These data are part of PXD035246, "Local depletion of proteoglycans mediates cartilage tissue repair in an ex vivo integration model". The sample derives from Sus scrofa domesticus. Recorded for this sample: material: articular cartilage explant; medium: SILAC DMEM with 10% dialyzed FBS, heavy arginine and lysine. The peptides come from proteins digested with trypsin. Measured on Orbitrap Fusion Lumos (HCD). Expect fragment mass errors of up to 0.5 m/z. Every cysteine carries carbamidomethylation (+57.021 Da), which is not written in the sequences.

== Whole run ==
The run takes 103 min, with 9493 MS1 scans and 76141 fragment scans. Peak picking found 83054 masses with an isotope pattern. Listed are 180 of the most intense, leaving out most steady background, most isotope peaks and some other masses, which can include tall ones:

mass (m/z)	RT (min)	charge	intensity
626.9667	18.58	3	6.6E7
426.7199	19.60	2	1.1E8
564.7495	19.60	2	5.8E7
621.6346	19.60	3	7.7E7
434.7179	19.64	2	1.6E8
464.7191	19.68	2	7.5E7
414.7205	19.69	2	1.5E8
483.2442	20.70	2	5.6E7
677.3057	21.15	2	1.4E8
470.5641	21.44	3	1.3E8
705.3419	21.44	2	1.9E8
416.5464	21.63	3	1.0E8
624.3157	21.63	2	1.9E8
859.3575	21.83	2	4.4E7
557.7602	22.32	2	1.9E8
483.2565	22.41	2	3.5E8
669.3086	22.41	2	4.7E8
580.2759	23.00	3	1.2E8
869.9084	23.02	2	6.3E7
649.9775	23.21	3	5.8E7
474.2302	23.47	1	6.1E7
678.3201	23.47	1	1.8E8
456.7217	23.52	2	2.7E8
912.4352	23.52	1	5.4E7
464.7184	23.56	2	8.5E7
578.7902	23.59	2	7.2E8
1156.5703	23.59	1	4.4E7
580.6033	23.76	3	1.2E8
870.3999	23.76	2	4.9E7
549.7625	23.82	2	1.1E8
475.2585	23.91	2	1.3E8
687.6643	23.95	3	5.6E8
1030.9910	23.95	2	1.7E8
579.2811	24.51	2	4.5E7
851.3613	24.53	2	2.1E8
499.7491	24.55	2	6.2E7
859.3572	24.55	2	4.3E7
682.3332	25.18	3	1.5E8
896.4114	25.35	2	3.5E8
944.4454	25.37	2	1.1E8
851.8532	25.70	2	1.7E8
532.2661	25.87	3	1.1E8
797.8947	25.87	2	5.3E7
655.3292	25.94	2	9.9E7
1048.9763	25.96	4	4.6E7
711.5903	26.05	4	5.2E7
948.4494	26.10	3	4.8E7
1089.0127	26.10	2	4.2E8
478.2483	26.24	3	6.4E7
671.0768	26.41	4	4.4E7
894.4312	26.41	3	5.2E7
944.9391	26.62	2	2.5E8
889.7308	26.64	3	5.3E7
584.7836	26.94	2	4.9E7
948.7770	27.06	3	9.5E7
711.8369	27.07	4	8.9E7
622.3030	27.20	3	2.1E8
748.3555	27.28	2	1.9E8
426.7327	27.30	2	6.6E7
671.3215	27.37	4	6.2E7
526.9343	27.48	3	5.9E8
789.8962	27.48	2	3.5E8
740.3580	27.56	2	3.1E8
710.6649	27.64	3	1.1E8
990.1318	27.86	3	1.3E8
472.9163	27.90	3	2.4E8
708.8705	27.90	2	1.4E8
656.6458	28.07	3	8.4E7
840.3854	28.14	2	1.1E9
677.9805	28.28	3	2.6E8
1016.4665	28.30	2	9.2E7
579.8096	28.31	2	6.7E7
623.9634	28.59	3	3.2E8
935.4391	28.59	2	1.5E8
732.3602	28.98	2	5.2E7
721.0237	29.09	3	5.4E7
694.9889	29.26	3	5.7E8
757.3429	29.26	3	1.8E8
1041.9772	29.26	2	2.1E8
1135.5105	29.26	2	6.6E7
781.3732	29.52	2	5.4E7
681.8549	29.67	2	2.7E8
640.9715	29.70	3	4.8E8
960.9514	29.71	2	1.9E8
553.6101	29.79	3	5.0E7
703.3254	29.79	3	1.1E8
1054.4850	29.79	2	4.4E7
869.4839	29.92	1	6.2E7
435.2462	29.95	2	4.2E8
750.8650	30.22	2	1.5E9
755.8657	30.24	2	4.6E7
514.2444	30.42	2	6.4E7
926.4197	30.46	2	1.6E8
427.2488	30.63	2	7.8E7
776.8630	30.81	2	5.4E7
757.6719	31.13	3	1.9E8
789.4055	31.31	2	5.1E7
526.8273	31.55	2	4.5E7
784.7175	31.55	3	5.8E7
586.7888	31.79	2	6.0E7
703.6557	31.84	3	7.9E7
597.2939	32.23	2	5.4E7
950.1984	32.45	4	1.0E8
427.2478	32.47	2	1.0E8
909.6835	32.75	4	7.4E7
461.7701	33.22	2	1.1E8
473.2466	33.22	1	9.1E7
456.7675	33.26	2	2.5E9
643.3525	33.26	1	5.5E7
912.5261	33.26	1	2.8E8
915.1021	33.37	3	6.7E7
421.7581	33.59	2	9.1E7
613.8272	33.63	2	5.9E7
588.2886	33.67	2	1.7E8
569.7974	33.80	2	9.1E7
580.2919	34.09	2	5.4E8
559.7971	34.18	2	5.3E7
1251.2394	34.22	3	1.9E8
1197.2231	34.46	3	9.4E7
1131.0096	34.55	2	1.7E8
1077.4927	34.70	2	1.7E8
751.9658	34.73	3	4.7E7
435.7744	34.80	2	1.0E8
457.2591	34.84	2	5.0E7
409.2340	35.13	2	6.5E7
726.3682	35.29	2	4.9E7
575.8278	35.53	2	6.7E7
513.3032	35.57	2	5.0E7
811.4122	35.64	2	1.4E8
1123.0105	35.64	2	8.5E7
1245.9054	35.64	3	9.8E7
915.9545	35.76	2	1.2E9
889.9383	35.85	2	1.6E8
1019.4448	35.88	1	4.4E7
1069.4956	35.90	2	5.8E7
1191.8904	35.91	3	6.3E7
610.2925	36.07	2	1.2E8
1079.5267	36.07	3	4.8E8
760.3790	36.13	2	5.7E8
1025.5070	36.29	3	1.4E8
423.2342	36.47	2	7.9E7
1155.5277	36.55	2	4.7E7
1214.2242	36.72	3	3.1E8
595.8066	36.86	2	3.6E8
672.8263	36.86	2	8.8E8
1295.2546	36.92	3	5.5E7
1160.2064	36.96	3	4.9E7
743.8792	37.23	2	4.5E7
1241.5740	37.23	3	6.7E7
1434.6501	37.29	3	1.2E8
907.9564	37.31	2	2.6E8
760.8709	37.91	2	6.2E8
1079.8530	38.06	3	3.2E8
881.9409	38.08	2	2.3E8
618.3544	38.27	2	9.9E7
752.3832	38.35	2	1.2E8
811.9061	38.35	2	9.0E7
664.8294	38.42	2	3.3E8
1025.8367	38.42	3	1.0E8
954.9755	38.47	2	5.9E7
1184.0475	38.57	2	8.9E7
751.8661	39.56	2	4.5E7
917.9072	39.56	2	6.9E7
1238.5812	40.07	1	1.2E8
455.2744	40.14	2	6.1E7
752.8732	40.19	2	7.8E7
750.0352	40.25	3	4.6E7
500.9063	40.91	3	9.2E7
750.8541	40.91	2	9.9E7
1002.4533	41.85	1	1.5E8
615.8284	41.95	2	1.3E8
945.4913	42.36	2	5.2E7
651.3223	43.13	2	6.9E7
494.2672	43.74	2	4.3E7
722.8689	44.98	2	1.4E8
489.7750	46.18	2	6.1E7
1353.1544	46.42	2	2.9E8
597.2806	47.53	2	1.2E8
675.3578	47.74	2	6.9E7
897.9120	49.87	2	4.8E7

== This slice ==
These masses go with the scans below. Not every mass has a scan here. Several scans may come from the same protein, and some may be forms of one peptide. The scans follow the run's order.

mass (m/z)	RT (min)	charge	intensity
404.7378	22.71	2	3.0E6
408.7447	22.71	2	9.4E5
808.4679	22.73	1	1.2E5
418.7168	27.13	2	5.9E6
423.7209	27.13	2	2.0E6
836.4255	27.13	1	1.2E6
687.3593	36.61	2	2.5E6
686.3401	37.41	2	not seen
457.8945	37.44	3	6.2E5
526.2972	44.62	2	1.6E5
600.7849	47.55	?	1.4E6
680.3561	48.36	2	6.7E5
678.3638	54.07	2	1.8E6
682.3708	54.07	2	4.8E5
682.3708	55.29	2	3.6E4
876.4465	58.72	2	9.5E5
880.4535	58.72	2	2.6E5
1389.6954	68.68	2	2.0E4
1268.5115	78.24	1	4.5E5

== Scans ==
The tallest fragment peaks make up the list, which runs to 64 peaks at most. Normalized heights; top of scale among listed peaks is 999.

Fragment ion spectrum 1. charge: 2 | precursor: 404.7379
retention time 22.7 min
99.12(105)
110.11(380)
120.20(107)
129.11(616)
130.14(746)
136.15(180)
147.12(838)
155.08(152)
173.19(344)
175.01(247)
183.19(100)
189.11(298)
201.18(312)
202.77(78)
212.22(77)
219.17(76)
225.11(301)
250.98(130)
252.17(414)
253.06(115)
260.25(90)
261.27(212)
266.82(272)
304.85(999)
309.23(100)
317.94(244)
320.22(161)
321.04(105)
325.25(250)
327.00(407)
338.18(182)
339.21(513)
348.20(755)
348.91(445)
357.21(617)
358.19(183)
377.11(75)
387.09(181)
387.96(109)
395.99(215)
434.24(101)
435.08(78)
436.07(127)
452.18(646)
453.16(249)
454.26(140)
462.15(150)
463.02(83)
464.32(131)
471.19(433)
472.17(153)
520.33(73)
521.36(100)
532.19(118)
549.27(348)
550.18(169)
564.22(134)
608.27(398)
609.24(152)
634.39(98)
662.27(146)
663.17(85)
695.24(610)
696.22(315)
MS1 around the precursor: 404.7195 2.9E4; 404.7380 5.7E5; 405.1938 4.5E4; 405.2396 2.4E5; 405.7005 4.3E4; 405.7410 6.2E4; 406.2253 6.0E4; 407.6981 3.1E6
Potential peptides: {"LSHNPLK": "98%"}
Protein: Chondroadherin (CHAD, A0A8D0ZWX7)
Peak annotations: y1 = 147.12, y2 = 260.25, y3 = 357.21, y4 = 471.19, y5 = 608.27, y5++ = 304.85, y6 = 695.24, y6++ = 348.20, b2 = 201.18, b3 = 338.18, b4 = 452.18, b5 = 549.27, b6 = 662.27, y1-H2O = 129.11, y3-H2O = 339.21, b3-H2O = 320.22, b4-H2O = 434.24, b5-NH3 = 532.19, a2 = 173.19, precursor-H2O++ = 395.99, immonium H = 110.11, y3 M+1 = 358.19, b4 M+1 = 453.16, y4 M+1 = 472.17, b5 M+1 = 550.18, y5 M+1 = 609.24, y6 M+1 = 696.22

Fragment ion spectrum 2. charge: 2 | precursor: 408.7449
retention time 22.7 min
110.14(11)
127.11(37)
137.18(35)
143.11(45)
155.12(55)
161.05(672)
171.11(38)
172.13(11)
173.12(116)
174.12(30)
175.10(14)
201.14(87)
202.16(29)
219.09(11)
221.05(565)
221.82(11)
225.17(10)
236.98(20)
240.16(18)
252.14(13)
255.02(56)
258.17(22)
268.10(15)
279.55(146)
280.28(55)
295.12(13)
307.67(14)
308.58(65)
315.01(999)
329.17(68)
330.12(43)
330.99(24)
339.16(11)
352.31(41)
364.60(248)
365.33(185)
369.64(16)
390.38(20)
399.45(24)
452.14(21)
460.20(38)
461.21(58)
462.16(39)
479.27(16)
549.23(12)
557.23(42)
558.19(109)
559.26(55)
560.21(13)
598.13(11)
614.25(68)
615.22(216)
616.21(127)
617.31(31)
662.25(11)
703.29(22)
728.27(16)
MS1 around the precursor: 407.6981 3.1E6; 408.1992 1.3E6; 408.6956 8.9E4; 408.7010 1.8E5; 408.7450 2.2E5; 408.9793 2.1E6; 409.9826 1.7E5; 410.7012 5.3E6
Against scan 1, this peptide measures about 8.01 Da heavier. The peaks in common include scan 1's b2 and b4. Moved by the same mass, divided by the ion's charge: scan 1's y1 to 155.12, y3 to 365.33, y6 to 703.29, y6++ to 352.31.
Potential peptides: {"LSHNPLK[+8.0142]": "90%"}
Protein: Chondroadherin (CHAD, A0A8D0ZWX7)
Peak annotations: y1 = 155.12, y3 = 365.33, y6 = 703.29, y6++ = 352.31, b2 = 201.14, b4 = 452.14, y1-H2O = 137.18, a2 = 173.12

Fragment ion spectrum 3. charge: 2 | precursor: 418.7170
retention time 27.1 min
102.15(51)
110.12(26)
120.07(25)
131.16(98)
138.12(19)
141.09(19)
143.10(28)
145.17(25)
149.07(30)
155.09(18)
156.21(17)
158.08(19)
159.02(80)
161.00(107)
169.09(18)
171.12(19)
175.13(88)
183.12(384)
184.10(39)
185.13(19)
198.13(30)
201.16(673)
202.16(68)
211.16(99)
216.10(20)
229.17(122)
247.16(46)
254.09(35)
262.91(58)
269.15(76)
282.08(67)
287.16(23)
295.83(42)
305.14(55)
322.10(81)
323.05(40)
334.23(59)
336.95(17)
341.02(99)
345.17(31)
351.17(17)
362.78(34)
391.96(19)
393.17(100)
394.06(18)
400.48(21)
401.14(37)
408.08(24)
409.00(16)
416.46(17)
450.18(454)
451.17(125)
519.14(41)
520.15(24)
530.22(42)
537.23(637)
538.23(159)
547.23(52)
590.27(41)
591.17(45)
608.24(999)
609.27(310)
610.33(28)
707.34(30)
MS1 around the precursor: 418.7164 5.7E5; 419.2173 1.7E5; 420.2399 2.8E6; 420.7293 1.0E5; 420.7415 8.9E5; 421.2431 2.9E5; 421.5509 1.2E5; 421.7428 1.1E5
Potential peptides: {"EVASGAFR": "99%"}
Protein: Chondroadherin (CHAD, A0A8D0ZWX7)
Peak annotations: y1 = 175.13, y2 = 322.10, y3 = 393.17, y4 = 450.18, y5 = 537.23, y5++ = 269.15, y6 = 608.24, y7 = 707.34, b2 = 229.17, y5-H2O = 519.14, y6-H2O = 590.27, b2-H2O = 211.16, b3-H2O = 282.08, a2 = 201.16, immonium F = 120.07, y3 M+1 = 394.06, y4 M+1 = 451.17, y5 M+1 = 538.23, y6 M+1 = 609.27

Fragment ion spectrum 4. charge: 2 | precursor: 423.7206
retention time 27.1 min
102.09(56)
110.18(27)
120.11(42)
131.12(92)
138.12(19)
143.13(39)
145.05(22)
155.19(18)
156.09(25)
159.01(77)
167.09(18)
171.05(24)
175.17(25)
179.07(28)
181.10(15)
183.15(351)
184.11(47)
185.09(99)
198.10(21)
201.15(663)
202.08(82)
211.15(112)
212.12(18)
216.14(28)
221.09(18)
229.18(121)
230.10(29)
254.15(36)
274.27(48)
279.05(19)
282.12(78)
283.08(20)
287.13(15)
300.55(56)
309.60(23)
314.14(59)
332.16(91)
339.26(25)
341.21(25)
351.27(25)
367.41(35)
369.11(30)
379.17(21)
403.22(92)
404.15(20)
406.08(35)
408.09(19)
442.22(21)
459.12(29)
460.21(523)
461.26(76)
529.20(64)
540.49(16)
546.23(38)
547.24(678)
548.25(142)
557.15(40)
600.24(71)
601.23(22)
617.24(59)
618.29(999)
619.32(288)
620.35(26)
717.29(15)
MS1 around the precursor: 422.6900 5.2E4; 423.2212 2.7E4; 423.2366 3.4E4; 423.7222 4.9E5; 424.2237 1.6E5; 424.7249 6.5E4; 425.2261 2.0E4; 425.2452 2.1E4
Against scan 3, the neutral mass is about 10.01 Da heavier. The peaks in common include scan 3's b2. Shifted by that mass: that scan's y1 to 185.09, y2 to 332.16, y3 to 403.22, y4 to 460.21, y5 to 547.24.
Potential peptides: {"EVASGAFR[+10.0083]": "99%"}
Protein: Chondroadherin (CHAD, A0A8D0ZWX7)
Peak annotations: y1 = 185.09, y2 = 332.16, y3 = 403.22, y4 = 460.21, y5 = 547.24, y6 = 618.29, y6++ = 309.60, b2 = 229.18, y2-H2O = 314.14, y4-H2O = 442.22, y5-H2O = 529.20, y6-H2O = 600.24, b2-H2O = 211.15, b3-H2O = 282.12, b4-H2O = 369.11, a1 = 102.09, a2 = 201.15, immonium F = 120.11, y3 M+1 = 404.15, y4 M+1 = 461.26, y5 M+1 = 548.25, y6 M+1 = 619.32

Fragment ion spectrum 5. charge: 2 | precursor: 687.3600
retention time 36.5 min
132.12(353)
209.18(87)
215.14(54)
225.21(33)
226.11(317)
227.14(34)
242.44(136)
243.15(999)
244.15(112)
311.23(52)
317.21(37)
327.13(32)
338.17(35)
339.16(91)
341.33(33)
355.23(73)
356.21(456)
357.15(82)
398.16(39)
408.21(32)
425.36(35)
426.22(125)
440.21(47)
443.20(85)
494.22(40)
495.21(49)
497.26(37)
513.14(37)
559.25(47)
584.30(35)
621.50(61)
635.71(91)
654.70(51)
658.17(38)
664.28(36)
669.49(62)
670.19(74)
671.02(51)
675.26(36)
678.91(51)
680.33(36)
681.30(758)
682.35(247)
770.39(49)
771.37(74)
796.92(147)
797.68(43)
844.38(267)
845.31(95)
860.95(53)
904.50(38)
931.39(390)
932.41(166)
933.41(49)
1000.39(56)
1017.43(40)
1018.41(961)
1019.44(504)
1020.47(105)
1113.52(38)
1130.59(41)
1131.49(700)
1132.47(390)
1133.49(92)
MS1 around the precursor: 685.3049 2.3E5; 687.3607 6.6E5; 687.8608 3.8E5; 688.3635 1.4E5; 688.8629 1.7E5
Potential peptides: {"NQLSSYPSAALSK[+8.0142]": "99%"}
Protein: Chondroadherin (CHAD, A0A8D0ZWX7)
Peak annotations: y3 = 355.23, y4 = 426.22, y5 = 497.26, y6 = 584.30, y7 = 681.30, y7++ = 341.33, y8 = 844.38, y9 = 931.39, y10 = 1018.41, y11 = 1131.49, b2 = 243.15, b3 = 356.21, b4 = 443.20, y4-H2O = 408.21, y7-NH3 = 664.28, y10-H2O = 1000.39, y11-H2O = 1113.52, b2-NH3 = 226.11, b3-NH3 = 339.16, b5-NH3 = 513.14, b6-H2O = 675.26, a2 = 215.14, b3 M+1 = 357.15, y7 M+1 = 682.35, y8 M+1 = 845.31, y9 M+1 = 932.41

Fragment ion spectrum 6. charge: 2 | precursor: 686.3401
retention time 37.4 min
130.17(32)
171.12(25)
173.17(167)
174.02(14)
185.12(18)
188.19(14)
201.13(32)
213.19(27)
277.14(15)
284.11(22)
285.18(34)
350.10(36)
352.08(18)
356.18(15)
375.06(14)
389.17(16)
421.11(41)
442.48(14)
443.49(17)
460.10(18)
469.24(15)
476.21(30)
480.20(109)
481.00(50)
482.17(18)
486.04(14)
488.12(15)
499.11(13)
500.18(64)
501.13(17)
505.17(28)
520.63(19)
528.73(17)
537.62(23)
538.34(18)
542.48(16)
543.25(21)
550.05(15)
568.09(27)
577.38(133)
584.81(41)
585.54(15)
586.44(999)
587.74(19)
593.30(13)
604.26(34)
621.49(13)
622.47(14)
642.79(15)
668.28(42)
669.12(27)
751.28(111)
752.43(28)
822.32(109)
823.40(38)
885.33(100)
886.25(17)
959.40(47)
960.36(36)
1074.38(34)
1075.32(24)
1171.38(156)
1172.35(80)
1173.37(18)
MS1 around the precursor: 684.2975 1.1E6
Potential peptides: {"SIPDHAFQSFGR[+10.0083]": "99%"}
Protein: Chondroadherin (CHAD, A0A8D0ZWX7)
Peak annotations: y3 = 389.17, y4 = 476.21, y5 = 604.26, y6 = 751.28, y7 = 822.32, y8 = 959.40, y8++ = 480.20, y9 = 1074.38, y9++ = 537.62, y10 = 1171.38, y10++ = 586.44, b2 = 201.13, y10-H2O++ = 577.38, a2 = 173.17, y6 M+1 = 752.43, y7 M+1 = 823.40, y8 M+1 = 960.36, y9 M+1 = 1075.32, y10 M+1 = 1172.35

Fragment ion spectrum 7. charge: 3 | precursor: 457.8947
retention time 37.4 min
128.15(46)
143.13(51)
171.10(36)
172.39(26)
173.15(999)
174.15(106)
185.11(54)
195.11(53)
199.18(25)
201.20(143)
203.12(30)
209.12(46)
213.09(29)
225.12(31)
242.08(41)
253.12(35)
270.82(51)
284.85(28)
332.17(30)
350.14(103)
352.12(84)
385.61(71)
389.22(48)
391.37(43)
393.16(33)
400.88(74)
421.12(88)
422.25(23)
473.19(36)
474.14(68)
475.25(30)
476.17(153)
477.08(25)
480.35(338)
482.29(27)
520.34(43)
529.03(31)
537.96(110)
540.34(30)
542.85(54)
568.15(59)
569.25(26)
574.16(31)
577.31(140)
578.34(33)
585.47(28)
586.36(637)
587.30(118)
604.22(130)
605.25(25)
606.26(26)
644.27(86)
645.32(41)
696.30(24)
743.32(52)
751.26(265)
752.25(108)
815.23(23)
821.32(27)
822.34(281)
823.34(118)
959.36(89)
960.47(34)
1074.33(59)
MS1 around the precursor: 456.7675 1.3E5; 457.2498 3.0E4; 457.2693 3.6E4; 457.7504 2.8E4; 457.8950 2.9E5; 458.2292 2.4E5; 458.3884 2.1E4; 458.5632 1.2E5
The same neutral mass as scan 6, in a different charge state and at about the same time. Shared peaks include scan 6's y5, y6, y7, y8, y8++, y9, y9++ and y10++.
Potential peptides: {"SIPDHAFQSFGR[+10.0083]": "99%"}
Protein: Chondroadherin (CHAD, A0A8D0ZWX7)
Peak annotations: y1 = 185.11, y2 = 242.08, y3 = 389.22, y3++ = 195.11, y4 = 476.17, y5 = 604.22, y6 = 751.26, y7 = 822.34, y8 = 959.36, y8++ = 480.35, y9 = 1074.33, y9++ = 537.96, y10++ = 586.36, b2 = 201.20, y10-H2O++ = 577.31, a2 = 173.15, y4 M+1 = 477.08, y5 M+1 = 605.25, y6 M+1 = 752.25, y7 M+1 = 823.34, y8 M+1 = 960.47

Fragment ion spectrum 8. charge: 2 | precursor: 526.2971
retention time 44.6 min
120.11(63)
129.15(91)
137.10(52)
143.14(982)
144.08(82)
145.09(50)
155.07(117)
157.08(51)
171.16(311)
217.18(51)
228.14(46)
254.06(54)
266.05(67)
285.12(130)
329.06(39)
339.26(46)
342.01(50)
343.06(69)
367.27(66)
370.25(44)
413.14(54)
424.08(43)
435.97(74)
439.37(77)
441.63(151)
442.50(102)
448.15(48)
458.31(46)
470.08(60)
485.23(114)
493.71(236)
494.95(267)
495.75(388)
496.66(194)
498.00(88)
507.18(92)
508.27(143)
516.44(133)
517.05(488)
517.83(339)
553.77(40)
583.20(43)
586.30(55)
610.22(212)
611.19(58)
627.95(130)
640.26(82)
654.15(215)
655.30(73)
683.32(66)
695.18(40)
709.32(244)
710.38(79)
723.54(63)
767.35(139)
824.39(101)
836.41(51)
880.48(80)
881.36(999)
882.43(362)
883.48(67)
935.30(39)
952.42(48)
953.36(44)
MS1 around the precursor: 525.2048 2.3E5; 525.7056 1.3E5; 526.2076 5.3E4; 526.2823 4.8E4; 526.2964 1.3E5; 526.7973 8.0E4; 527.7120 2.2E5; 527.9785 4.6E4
Potential peptides: {"GLGDVDQLVK[+8.0142]": "99%"}
Protein: Lipoprotein lipase (LPL, P49923)
Peak annotations: y1 = 155.07, y2 = 254.06, y3 = 367.27, y5 = 610.22, y6 = 709.32, y7 = 824.39, y8 = 881.36, y8++ = 441.63, y9++ = 498.00, b2 = 171.16, b3 = 228.14, b4 = 343.06, y1-H2O = 137.10, b5-H2O = 424.08, b9-NH3 = 880.48, a2 = 143.14, precursor-H2O++ = 517.05, y5 M+1 = 611.19, y6 M+1 = 710.38, y8 M+1 = 882.43

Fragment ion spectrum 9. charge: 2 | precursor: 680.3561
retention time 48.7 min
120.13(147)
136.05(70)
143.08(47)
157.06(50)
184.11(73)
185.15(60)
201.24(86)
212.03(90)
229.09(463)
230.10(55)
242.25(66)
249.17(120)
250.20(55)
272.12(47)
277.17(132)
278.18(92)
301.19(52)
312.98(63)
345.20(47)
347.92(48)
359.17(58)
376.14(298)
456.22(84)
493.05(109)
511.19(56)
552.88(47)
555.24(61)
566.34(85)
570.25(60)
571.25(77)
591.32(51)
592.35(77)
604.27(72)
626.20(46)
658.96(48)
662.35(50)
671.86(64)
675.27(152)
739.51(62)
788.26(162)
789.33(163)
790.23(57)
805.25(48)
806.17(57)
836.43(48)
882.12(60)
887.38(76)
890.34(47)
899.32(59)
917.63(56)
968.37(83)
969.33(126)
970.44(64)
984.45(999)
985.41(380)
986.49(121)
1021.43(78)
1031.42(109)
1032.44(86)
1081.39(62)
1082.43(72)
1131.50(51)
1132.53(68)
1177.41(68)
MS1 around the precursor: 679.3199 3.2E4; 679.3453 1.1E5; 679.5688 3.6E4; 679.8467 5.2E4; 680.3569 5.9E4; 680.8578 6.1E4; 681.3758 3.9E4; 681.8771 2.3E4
Potential peptides: {"NNFPVLAANSFR[+10.0083]": "99%"}
Protein: Chondroadherin (CHAD, A0A8D0ZWX7)
Peak annotations: y5 = 604.27, y6 = 675.27, y7 = 788.26, y8 = 887.38, y9 = 984.45, y9++ = 493.05, y10 = 1131.50, y10++ = 566.34, b2 = 229.09, b3 = 376.14, b2-NH3 = 212.03, b3-NH3 = 359.17, b4-NH3 = 456.22, b5-NH3 = 555.24, immonium F = 120.13, y9 M+1 = 985.41

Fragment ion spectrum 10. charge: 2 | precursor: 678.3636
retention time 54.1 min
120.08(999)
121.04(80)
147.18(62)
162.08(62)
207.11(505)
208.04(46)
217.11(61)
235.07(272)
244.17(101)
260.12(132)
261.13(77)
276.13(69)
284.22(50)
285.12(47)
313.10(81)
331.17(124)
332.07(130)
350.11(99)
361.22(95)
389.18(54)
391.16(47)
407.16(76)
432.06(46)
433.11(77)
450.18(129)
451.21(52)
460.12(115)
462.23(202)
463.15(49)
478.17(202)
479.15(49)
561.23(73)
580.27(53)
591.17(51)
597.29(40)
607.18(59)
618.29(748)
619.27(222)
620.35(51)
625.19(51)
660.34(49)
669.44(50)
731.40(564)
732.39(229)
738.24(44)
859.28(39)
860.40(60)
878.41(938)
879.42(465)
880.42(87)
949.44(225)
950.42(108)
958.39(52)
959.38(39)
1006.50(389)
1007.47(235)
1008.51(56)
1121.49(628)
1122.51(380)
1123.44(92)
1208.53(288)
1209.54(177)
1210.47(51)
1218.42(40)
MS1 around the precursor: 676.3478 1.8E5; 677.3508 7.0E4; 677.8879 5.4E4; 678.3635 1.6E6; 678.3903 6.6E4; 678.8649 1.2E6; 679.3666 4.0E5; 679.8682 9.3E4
Potential peptides: {"FSDGAFLGVTTLK": "99%"}
Protein: Chondroadherin (CHAD, A0A8D0ZWX7)
Peak annotations: y1 = 147.18, y2 = 260.12, y3 = 361.22, y4 = 462.23, y6 = 618.29, y7 = 731.40, y8 = 878.41, y9 = 949.44, y10 = 1006.50, y11 = 1121.49, y12 = 1208.53, b2 = 235.07, b3 = 350.11, b4 = 407.16, b5 = 478.17, b6 = 625.19, b7 = 738.24, b12 = 1209.54, y8-H2O = 860.40, b2-H2O = 217.11, b3-H2O = 332.07, b4-H2O = 389.18, b5-H2O = 460.12, b6-H2O = 607.18, a2 = 207.11, a5 = 450.18, a6 = 597.29, precursor-H2O++ = 669.44, y4 M+1 = 463.15, b5 M+1 = 479.15, y6 M+1 = 619.27, y7 M+1 = 732.39, y8 M+1 = 879.42, y9 M+1 = 950.42, y10 M+1 = 1007.47, y11 M+1 = 1122.51, b12 M+1 = 1210.47

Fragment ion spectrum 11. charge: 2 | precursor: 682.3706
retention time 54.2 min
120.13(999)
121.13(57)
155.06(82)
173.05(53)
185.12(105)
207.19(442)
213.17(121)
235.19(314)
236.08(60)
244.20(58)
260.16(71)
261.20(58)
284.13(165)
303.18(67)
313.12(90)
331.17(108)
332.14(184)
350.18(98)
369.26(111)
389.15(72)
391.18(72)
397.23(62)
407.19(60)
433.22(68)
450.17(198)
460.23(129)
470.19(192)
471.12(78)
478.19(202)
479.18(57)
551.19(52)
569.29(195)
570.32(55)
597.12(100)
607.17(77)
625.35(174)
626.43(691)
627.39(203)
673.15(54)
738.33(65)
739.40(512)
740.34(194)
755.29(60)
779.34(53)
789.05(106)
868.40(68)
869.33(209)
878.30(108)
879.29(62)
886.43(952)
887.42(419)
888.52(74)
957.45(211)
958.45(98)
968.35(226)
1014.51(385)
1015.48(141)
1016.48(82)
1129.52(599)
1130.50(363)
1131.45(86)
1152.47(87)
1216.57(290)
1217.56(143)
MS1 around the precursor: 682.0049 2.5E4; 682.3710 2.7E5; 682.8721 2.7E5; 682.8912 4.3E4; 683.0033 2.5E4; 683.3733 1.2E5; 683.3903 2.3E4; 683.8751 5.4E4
Against scan 10, the neutral mass is about 8.01 Da heavier. The peaks in common include that scan's b2, b3, b4, b5 and b7. Shifted by that mass: scan 10's y1 to 155.06, y3 to 369.26, y4 to 470.19, y6 to 626.43, y7 to 739.40.
Potential peptides: {"FSDGAFLGVTTLK[+8.0142]": "99%"}
Protein: Chondroadherin (CHAD, A0A8D0ZWX7)
Peak annotations: y1 = 155.06, y3 = 369.26, y4 = 470.19, y5 = 569.29, y6 = 626.43, y7 = 739.40, y8 = 886.43, y9 = 957.45, y10 = 1014.51, y11 = 1129.52, y12 = 1216.57, b2 = 235.19, b3 = 350.18, b4 = 407.19, b5 = 478.19, b7 = 738.33, y5-H2O = 551.19, y8-H2O = 868.40, b3-H2O = 332.14, b4-H2O = 389.15, b5-H2O = 460.23, b6-H2O = 607.17, a2 = 207.19, a5 = 450.17, y4 M+1 = 471.12, y5 M+1 = 570.32, y6 M+1 = 627.39, y7 M+1 = 740.34, y8 M+1 = 887.42, y9 M+1 = 958.45, y10 M+1 = 1015.48, y11 M+1 = 1130.50, y12 M+1 = 1217.56

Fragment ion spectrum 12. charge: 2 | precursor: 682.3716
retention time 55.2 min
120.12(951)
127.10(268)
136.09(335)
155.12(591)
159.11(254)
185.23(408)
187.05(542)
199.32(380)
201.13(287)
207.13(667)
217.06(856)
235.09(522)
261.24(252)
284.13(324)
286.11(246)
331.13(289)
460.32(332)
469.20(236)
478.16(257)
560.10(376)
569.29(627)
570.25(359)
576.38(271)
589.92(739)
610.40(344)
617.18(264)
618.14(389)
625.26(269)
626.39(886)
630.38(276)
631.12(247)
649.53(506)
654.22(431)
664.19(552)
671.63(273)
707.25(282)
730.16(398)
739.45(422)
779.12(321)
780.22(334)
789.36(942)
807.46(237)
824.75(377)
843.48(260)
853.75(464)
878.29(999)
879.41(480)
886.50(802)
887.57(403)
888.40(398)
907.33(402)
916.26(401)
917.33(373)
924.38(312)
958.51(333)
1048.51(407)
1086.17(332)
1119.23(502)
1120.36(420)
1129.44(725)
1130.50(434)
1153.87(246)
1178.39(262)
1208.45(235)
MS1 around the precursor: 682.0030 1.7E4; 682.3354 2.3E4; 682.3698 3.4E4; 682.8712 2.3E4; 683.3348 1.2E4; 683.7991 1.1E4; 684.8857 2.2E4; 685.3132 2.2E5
The same precursor as scan 11. The peaks in common include scan 11's b2, b5, y1, y5, y6, y7 and y8.
Potential peptides: {"FSDGAFLGVTTLK[+8.0142]": "99%"}
Protein: Chondroadherin (CHAD, A0A8D0ZWX7)
Peak annotations: y1 = 155.12, y5 = 569.29, y6 = 626.39, y7 = 739.45, y8 = 886.50, b2 = 235.09, b5 = 478.16, b6 = 625.26, b2-H2O = 217.06, a2 = 207.13, y8 M+1 = 887.57

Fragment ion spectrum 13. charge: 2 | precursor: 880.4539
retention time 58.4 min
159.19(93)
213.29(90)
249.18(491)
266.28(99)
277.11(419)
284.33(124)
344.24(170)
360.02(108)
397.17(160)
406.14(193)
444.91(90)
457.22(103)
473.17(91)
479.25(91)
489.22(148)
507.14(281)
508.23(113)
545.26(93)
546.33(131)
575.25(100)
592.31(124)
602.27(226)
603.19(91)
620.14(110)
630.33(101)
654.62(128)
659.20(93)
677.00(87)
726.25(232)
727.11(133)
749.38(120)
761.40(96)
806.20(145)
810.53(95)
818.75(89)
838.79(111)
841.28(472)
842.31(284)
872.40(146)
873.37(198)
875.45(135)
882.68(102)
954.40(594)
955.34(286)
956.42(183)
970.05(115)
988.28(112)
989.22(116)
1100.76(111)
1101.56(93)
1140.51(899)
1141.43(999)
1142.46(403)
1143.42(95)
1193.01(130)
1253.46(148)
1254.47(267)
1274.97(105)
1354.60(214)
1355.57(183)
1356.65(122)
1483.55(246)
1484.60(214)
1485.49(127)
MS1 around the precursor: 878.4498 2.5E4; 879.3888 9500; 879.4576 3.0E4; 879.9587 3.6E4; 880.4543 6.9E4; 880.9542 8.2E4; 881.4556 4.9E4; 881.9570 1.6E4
Potential peptides: {"YLETLWLDNTNLEK[+8.0142]": "99%"}
Protein: Chondroadherin (CHAD, A0A8D0ZWX7)
Peak annotations: y3 = 397.17, y6 = 726.25, y7 = 841.28, y8 = 954.40, y9 = 1140.51, y10 = 1253.46, y11 = 1354.60, y12 = 1483.55, b2 = 277.11, b3 = 406.14, b4 = 507.14, b5 = 620.14, b6 = 806.20, b4-H2O = 489.22, b5-H2O = 602.27, a2 = 249.18, a4 = 479.25, a5 = 592.31, b4 M+1 = 508.23, b5-H2O M+1 = 603.19, y6 M+1 = 727.11, y7 M+1 = 842.31, y8 M+1 = 955.34, y11 M+1 = 1355.57, y12 M+1 = 1484.60

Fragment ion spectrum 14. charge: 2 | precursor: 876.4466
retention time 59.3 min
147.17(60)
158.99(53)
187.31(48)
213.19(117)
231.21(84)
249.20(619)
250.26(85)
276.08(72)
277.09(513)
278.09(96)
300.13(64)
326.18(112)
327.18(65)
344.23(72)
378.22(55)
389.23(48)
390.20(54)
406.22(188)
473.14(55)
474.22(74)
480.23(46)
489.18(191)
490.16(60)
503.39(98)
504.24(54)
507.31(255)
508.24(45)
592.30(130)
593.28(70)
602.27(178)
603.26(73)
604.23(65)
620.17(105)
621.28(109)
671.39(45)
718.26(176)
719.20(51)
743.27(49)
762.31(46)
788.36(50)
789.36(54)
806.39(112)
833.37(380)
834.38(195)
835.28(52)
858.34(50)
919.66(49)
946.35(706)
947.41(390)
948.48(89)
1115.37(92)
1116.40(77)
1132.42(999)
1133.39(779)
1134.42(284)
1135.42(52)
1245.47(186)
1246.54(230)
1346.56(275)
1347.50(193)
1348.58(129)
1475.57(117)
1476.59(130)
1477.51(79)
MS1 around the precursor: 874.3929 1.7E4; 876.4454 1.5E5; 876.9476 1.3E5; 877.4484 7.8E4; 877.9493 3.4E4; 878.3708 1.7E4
Relative to scan 13, this peptide measures about 8.01 Da lighter. The peaks in common include scan 13's b2, b3, b4, b5 and b6. Shifted by that mass: that scan's y3 to 389.23, y6 to 718.26, y7 to 833.37, y8 to 946.35, y9 to 1132.42.
Potential peptides: {"YLETLWLDNTNLEK": "99%"}
Protein: Chondroadherin (CHAD, A0A8D0ZWX7)
Peak annotations: y1 = 147.17, y2 = 276.08, y3 = 389.23, y5 = 604.23, y6 = 718.26, y7 = 833.37, y8 = 946.35, y9 = 1132.42, y10 = 1245.47, y11 = 1346.56, y12 = 1475.57, b2 = 277.09, b3 = 406.22, b4 = 507.31, b5 = 620.17, b6 = 806.39, b12 = 1476.59, y9-NH3 = 1115.37, b4-H2O = 489.18, b5-H2O = 602.27, b6-H2O = 788.36, a2 = 249.20, a3 = 378.22, a5 = 592.30, immonium W = 158.99, b4-H2O M+1 = 490.16, b4 M+1 = 508.24, b5-H2O M+1 = 603.26, y6 M+1 = 719.20, y7 M+1 = 834.38, y8 M+1 = 947.41, y9-NH3 M+1 = 1116.40, y9 M+1 = 1133.39, y11 M+1 = 1347.50, b12 M+1 = 1477.51

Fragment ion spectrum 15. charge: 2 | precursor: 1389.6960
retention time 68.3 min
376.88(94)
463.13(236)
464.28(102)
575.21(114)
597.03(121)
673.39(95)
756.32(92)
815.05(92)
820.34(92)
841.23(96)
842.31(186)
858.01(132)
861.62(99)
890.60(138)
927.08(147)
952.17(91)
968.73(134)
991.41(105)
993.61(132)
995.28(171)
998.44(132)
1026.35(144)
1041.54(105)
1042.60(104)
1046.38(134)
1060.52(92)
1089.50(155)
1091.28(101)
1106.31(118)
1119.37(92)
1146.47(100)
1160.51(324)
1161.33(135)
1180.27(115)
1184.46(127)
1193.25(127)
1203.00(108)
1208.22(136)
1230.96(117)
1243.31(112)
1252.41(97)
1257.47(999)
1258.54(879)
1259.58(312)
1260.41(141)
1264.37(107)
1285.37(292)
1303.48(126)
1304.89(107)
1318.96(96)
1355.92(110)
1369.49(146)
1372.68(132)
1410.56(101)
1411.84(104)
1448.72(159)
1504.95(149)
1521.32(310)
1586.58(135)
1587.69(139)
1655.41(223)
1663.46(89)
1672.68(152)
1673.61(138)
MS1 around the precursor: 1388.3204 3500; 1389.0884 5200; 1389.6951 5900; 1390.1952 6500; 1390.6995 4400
Potential peptides: {"WLYLSENSLSSLQPGSLDDVENLAK": "80%"}
Protein: Chondroadherin (CHAD, A0A8D0ZWX7), if the peptide is right
Peak annotations: y6 = 673.39, y11 = 1160.51, y12 = 1257.47, y16 = 1672.68, b3 = 463.13, b9 = 1106.31, a11 = 1252.41, y11 M+1 = 1161.33, y12 M+1 = 1258.54, y16 M+1 = 1673.61

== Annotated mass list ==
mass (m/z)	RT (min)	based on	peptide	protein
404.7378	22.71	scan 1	LSHNPLK	CHAD
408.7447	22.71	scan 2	LSHNPLK[+8.0142]	CHAD
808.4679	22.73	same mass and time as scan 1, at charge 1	LSHNPLK	CHAD
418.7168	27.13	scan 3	EVASGAFR	CHAD
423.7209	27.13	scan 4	EVASGAFR[+10.0083]	CHAD
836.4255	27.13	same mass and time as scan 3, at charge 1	EVASGAFR	CHAD
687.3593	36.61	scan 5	NQLSSYPSAALSK[+8.0142]	CHAD
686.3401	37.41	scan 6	SIPDHAFQSFGR[+10.0083]	CHAD
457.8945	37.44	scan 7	SIPDHAFQSFGR[+10.0083]	CHAD
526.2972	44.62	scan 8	GLGDVDQLVK[+8.0142]	LPL
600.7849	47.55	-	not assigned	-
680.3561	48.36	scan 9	NNFPVLAANSFR[+10.0083]	CHAD
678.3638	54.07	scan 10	FSDGAFLGVTTLK	CHAD
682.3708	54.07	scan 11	FSDGAFLGVTTLK[+8.0142]	CHAD
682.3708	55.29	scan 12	FSDGAFLGVTTLK[+8.0142]	CHAD
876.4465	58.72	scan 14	YLETLWLDNTNLEK	CHAD
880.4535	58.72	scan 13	YLETLWLDNTNLEK[+8.0142]	CHAD
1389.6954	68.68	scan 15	WLYLSENSLSSLQPGSLDDVENLAK (uncertain)	CHAD, if the peptide is right
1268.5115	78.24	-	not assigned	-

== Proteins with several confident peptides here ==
- Scans 1, 2, 3, 4, 5, 6, 7, 9, 10, 11, 12, 13 and 14: 7 peptides of Chondroadherin (CHAD, A0A8D0ZWX7). These scans cover residues 61-72, 89-96, 205-217 and 226-271 of its 359 residues. Scan 15 may belong here too.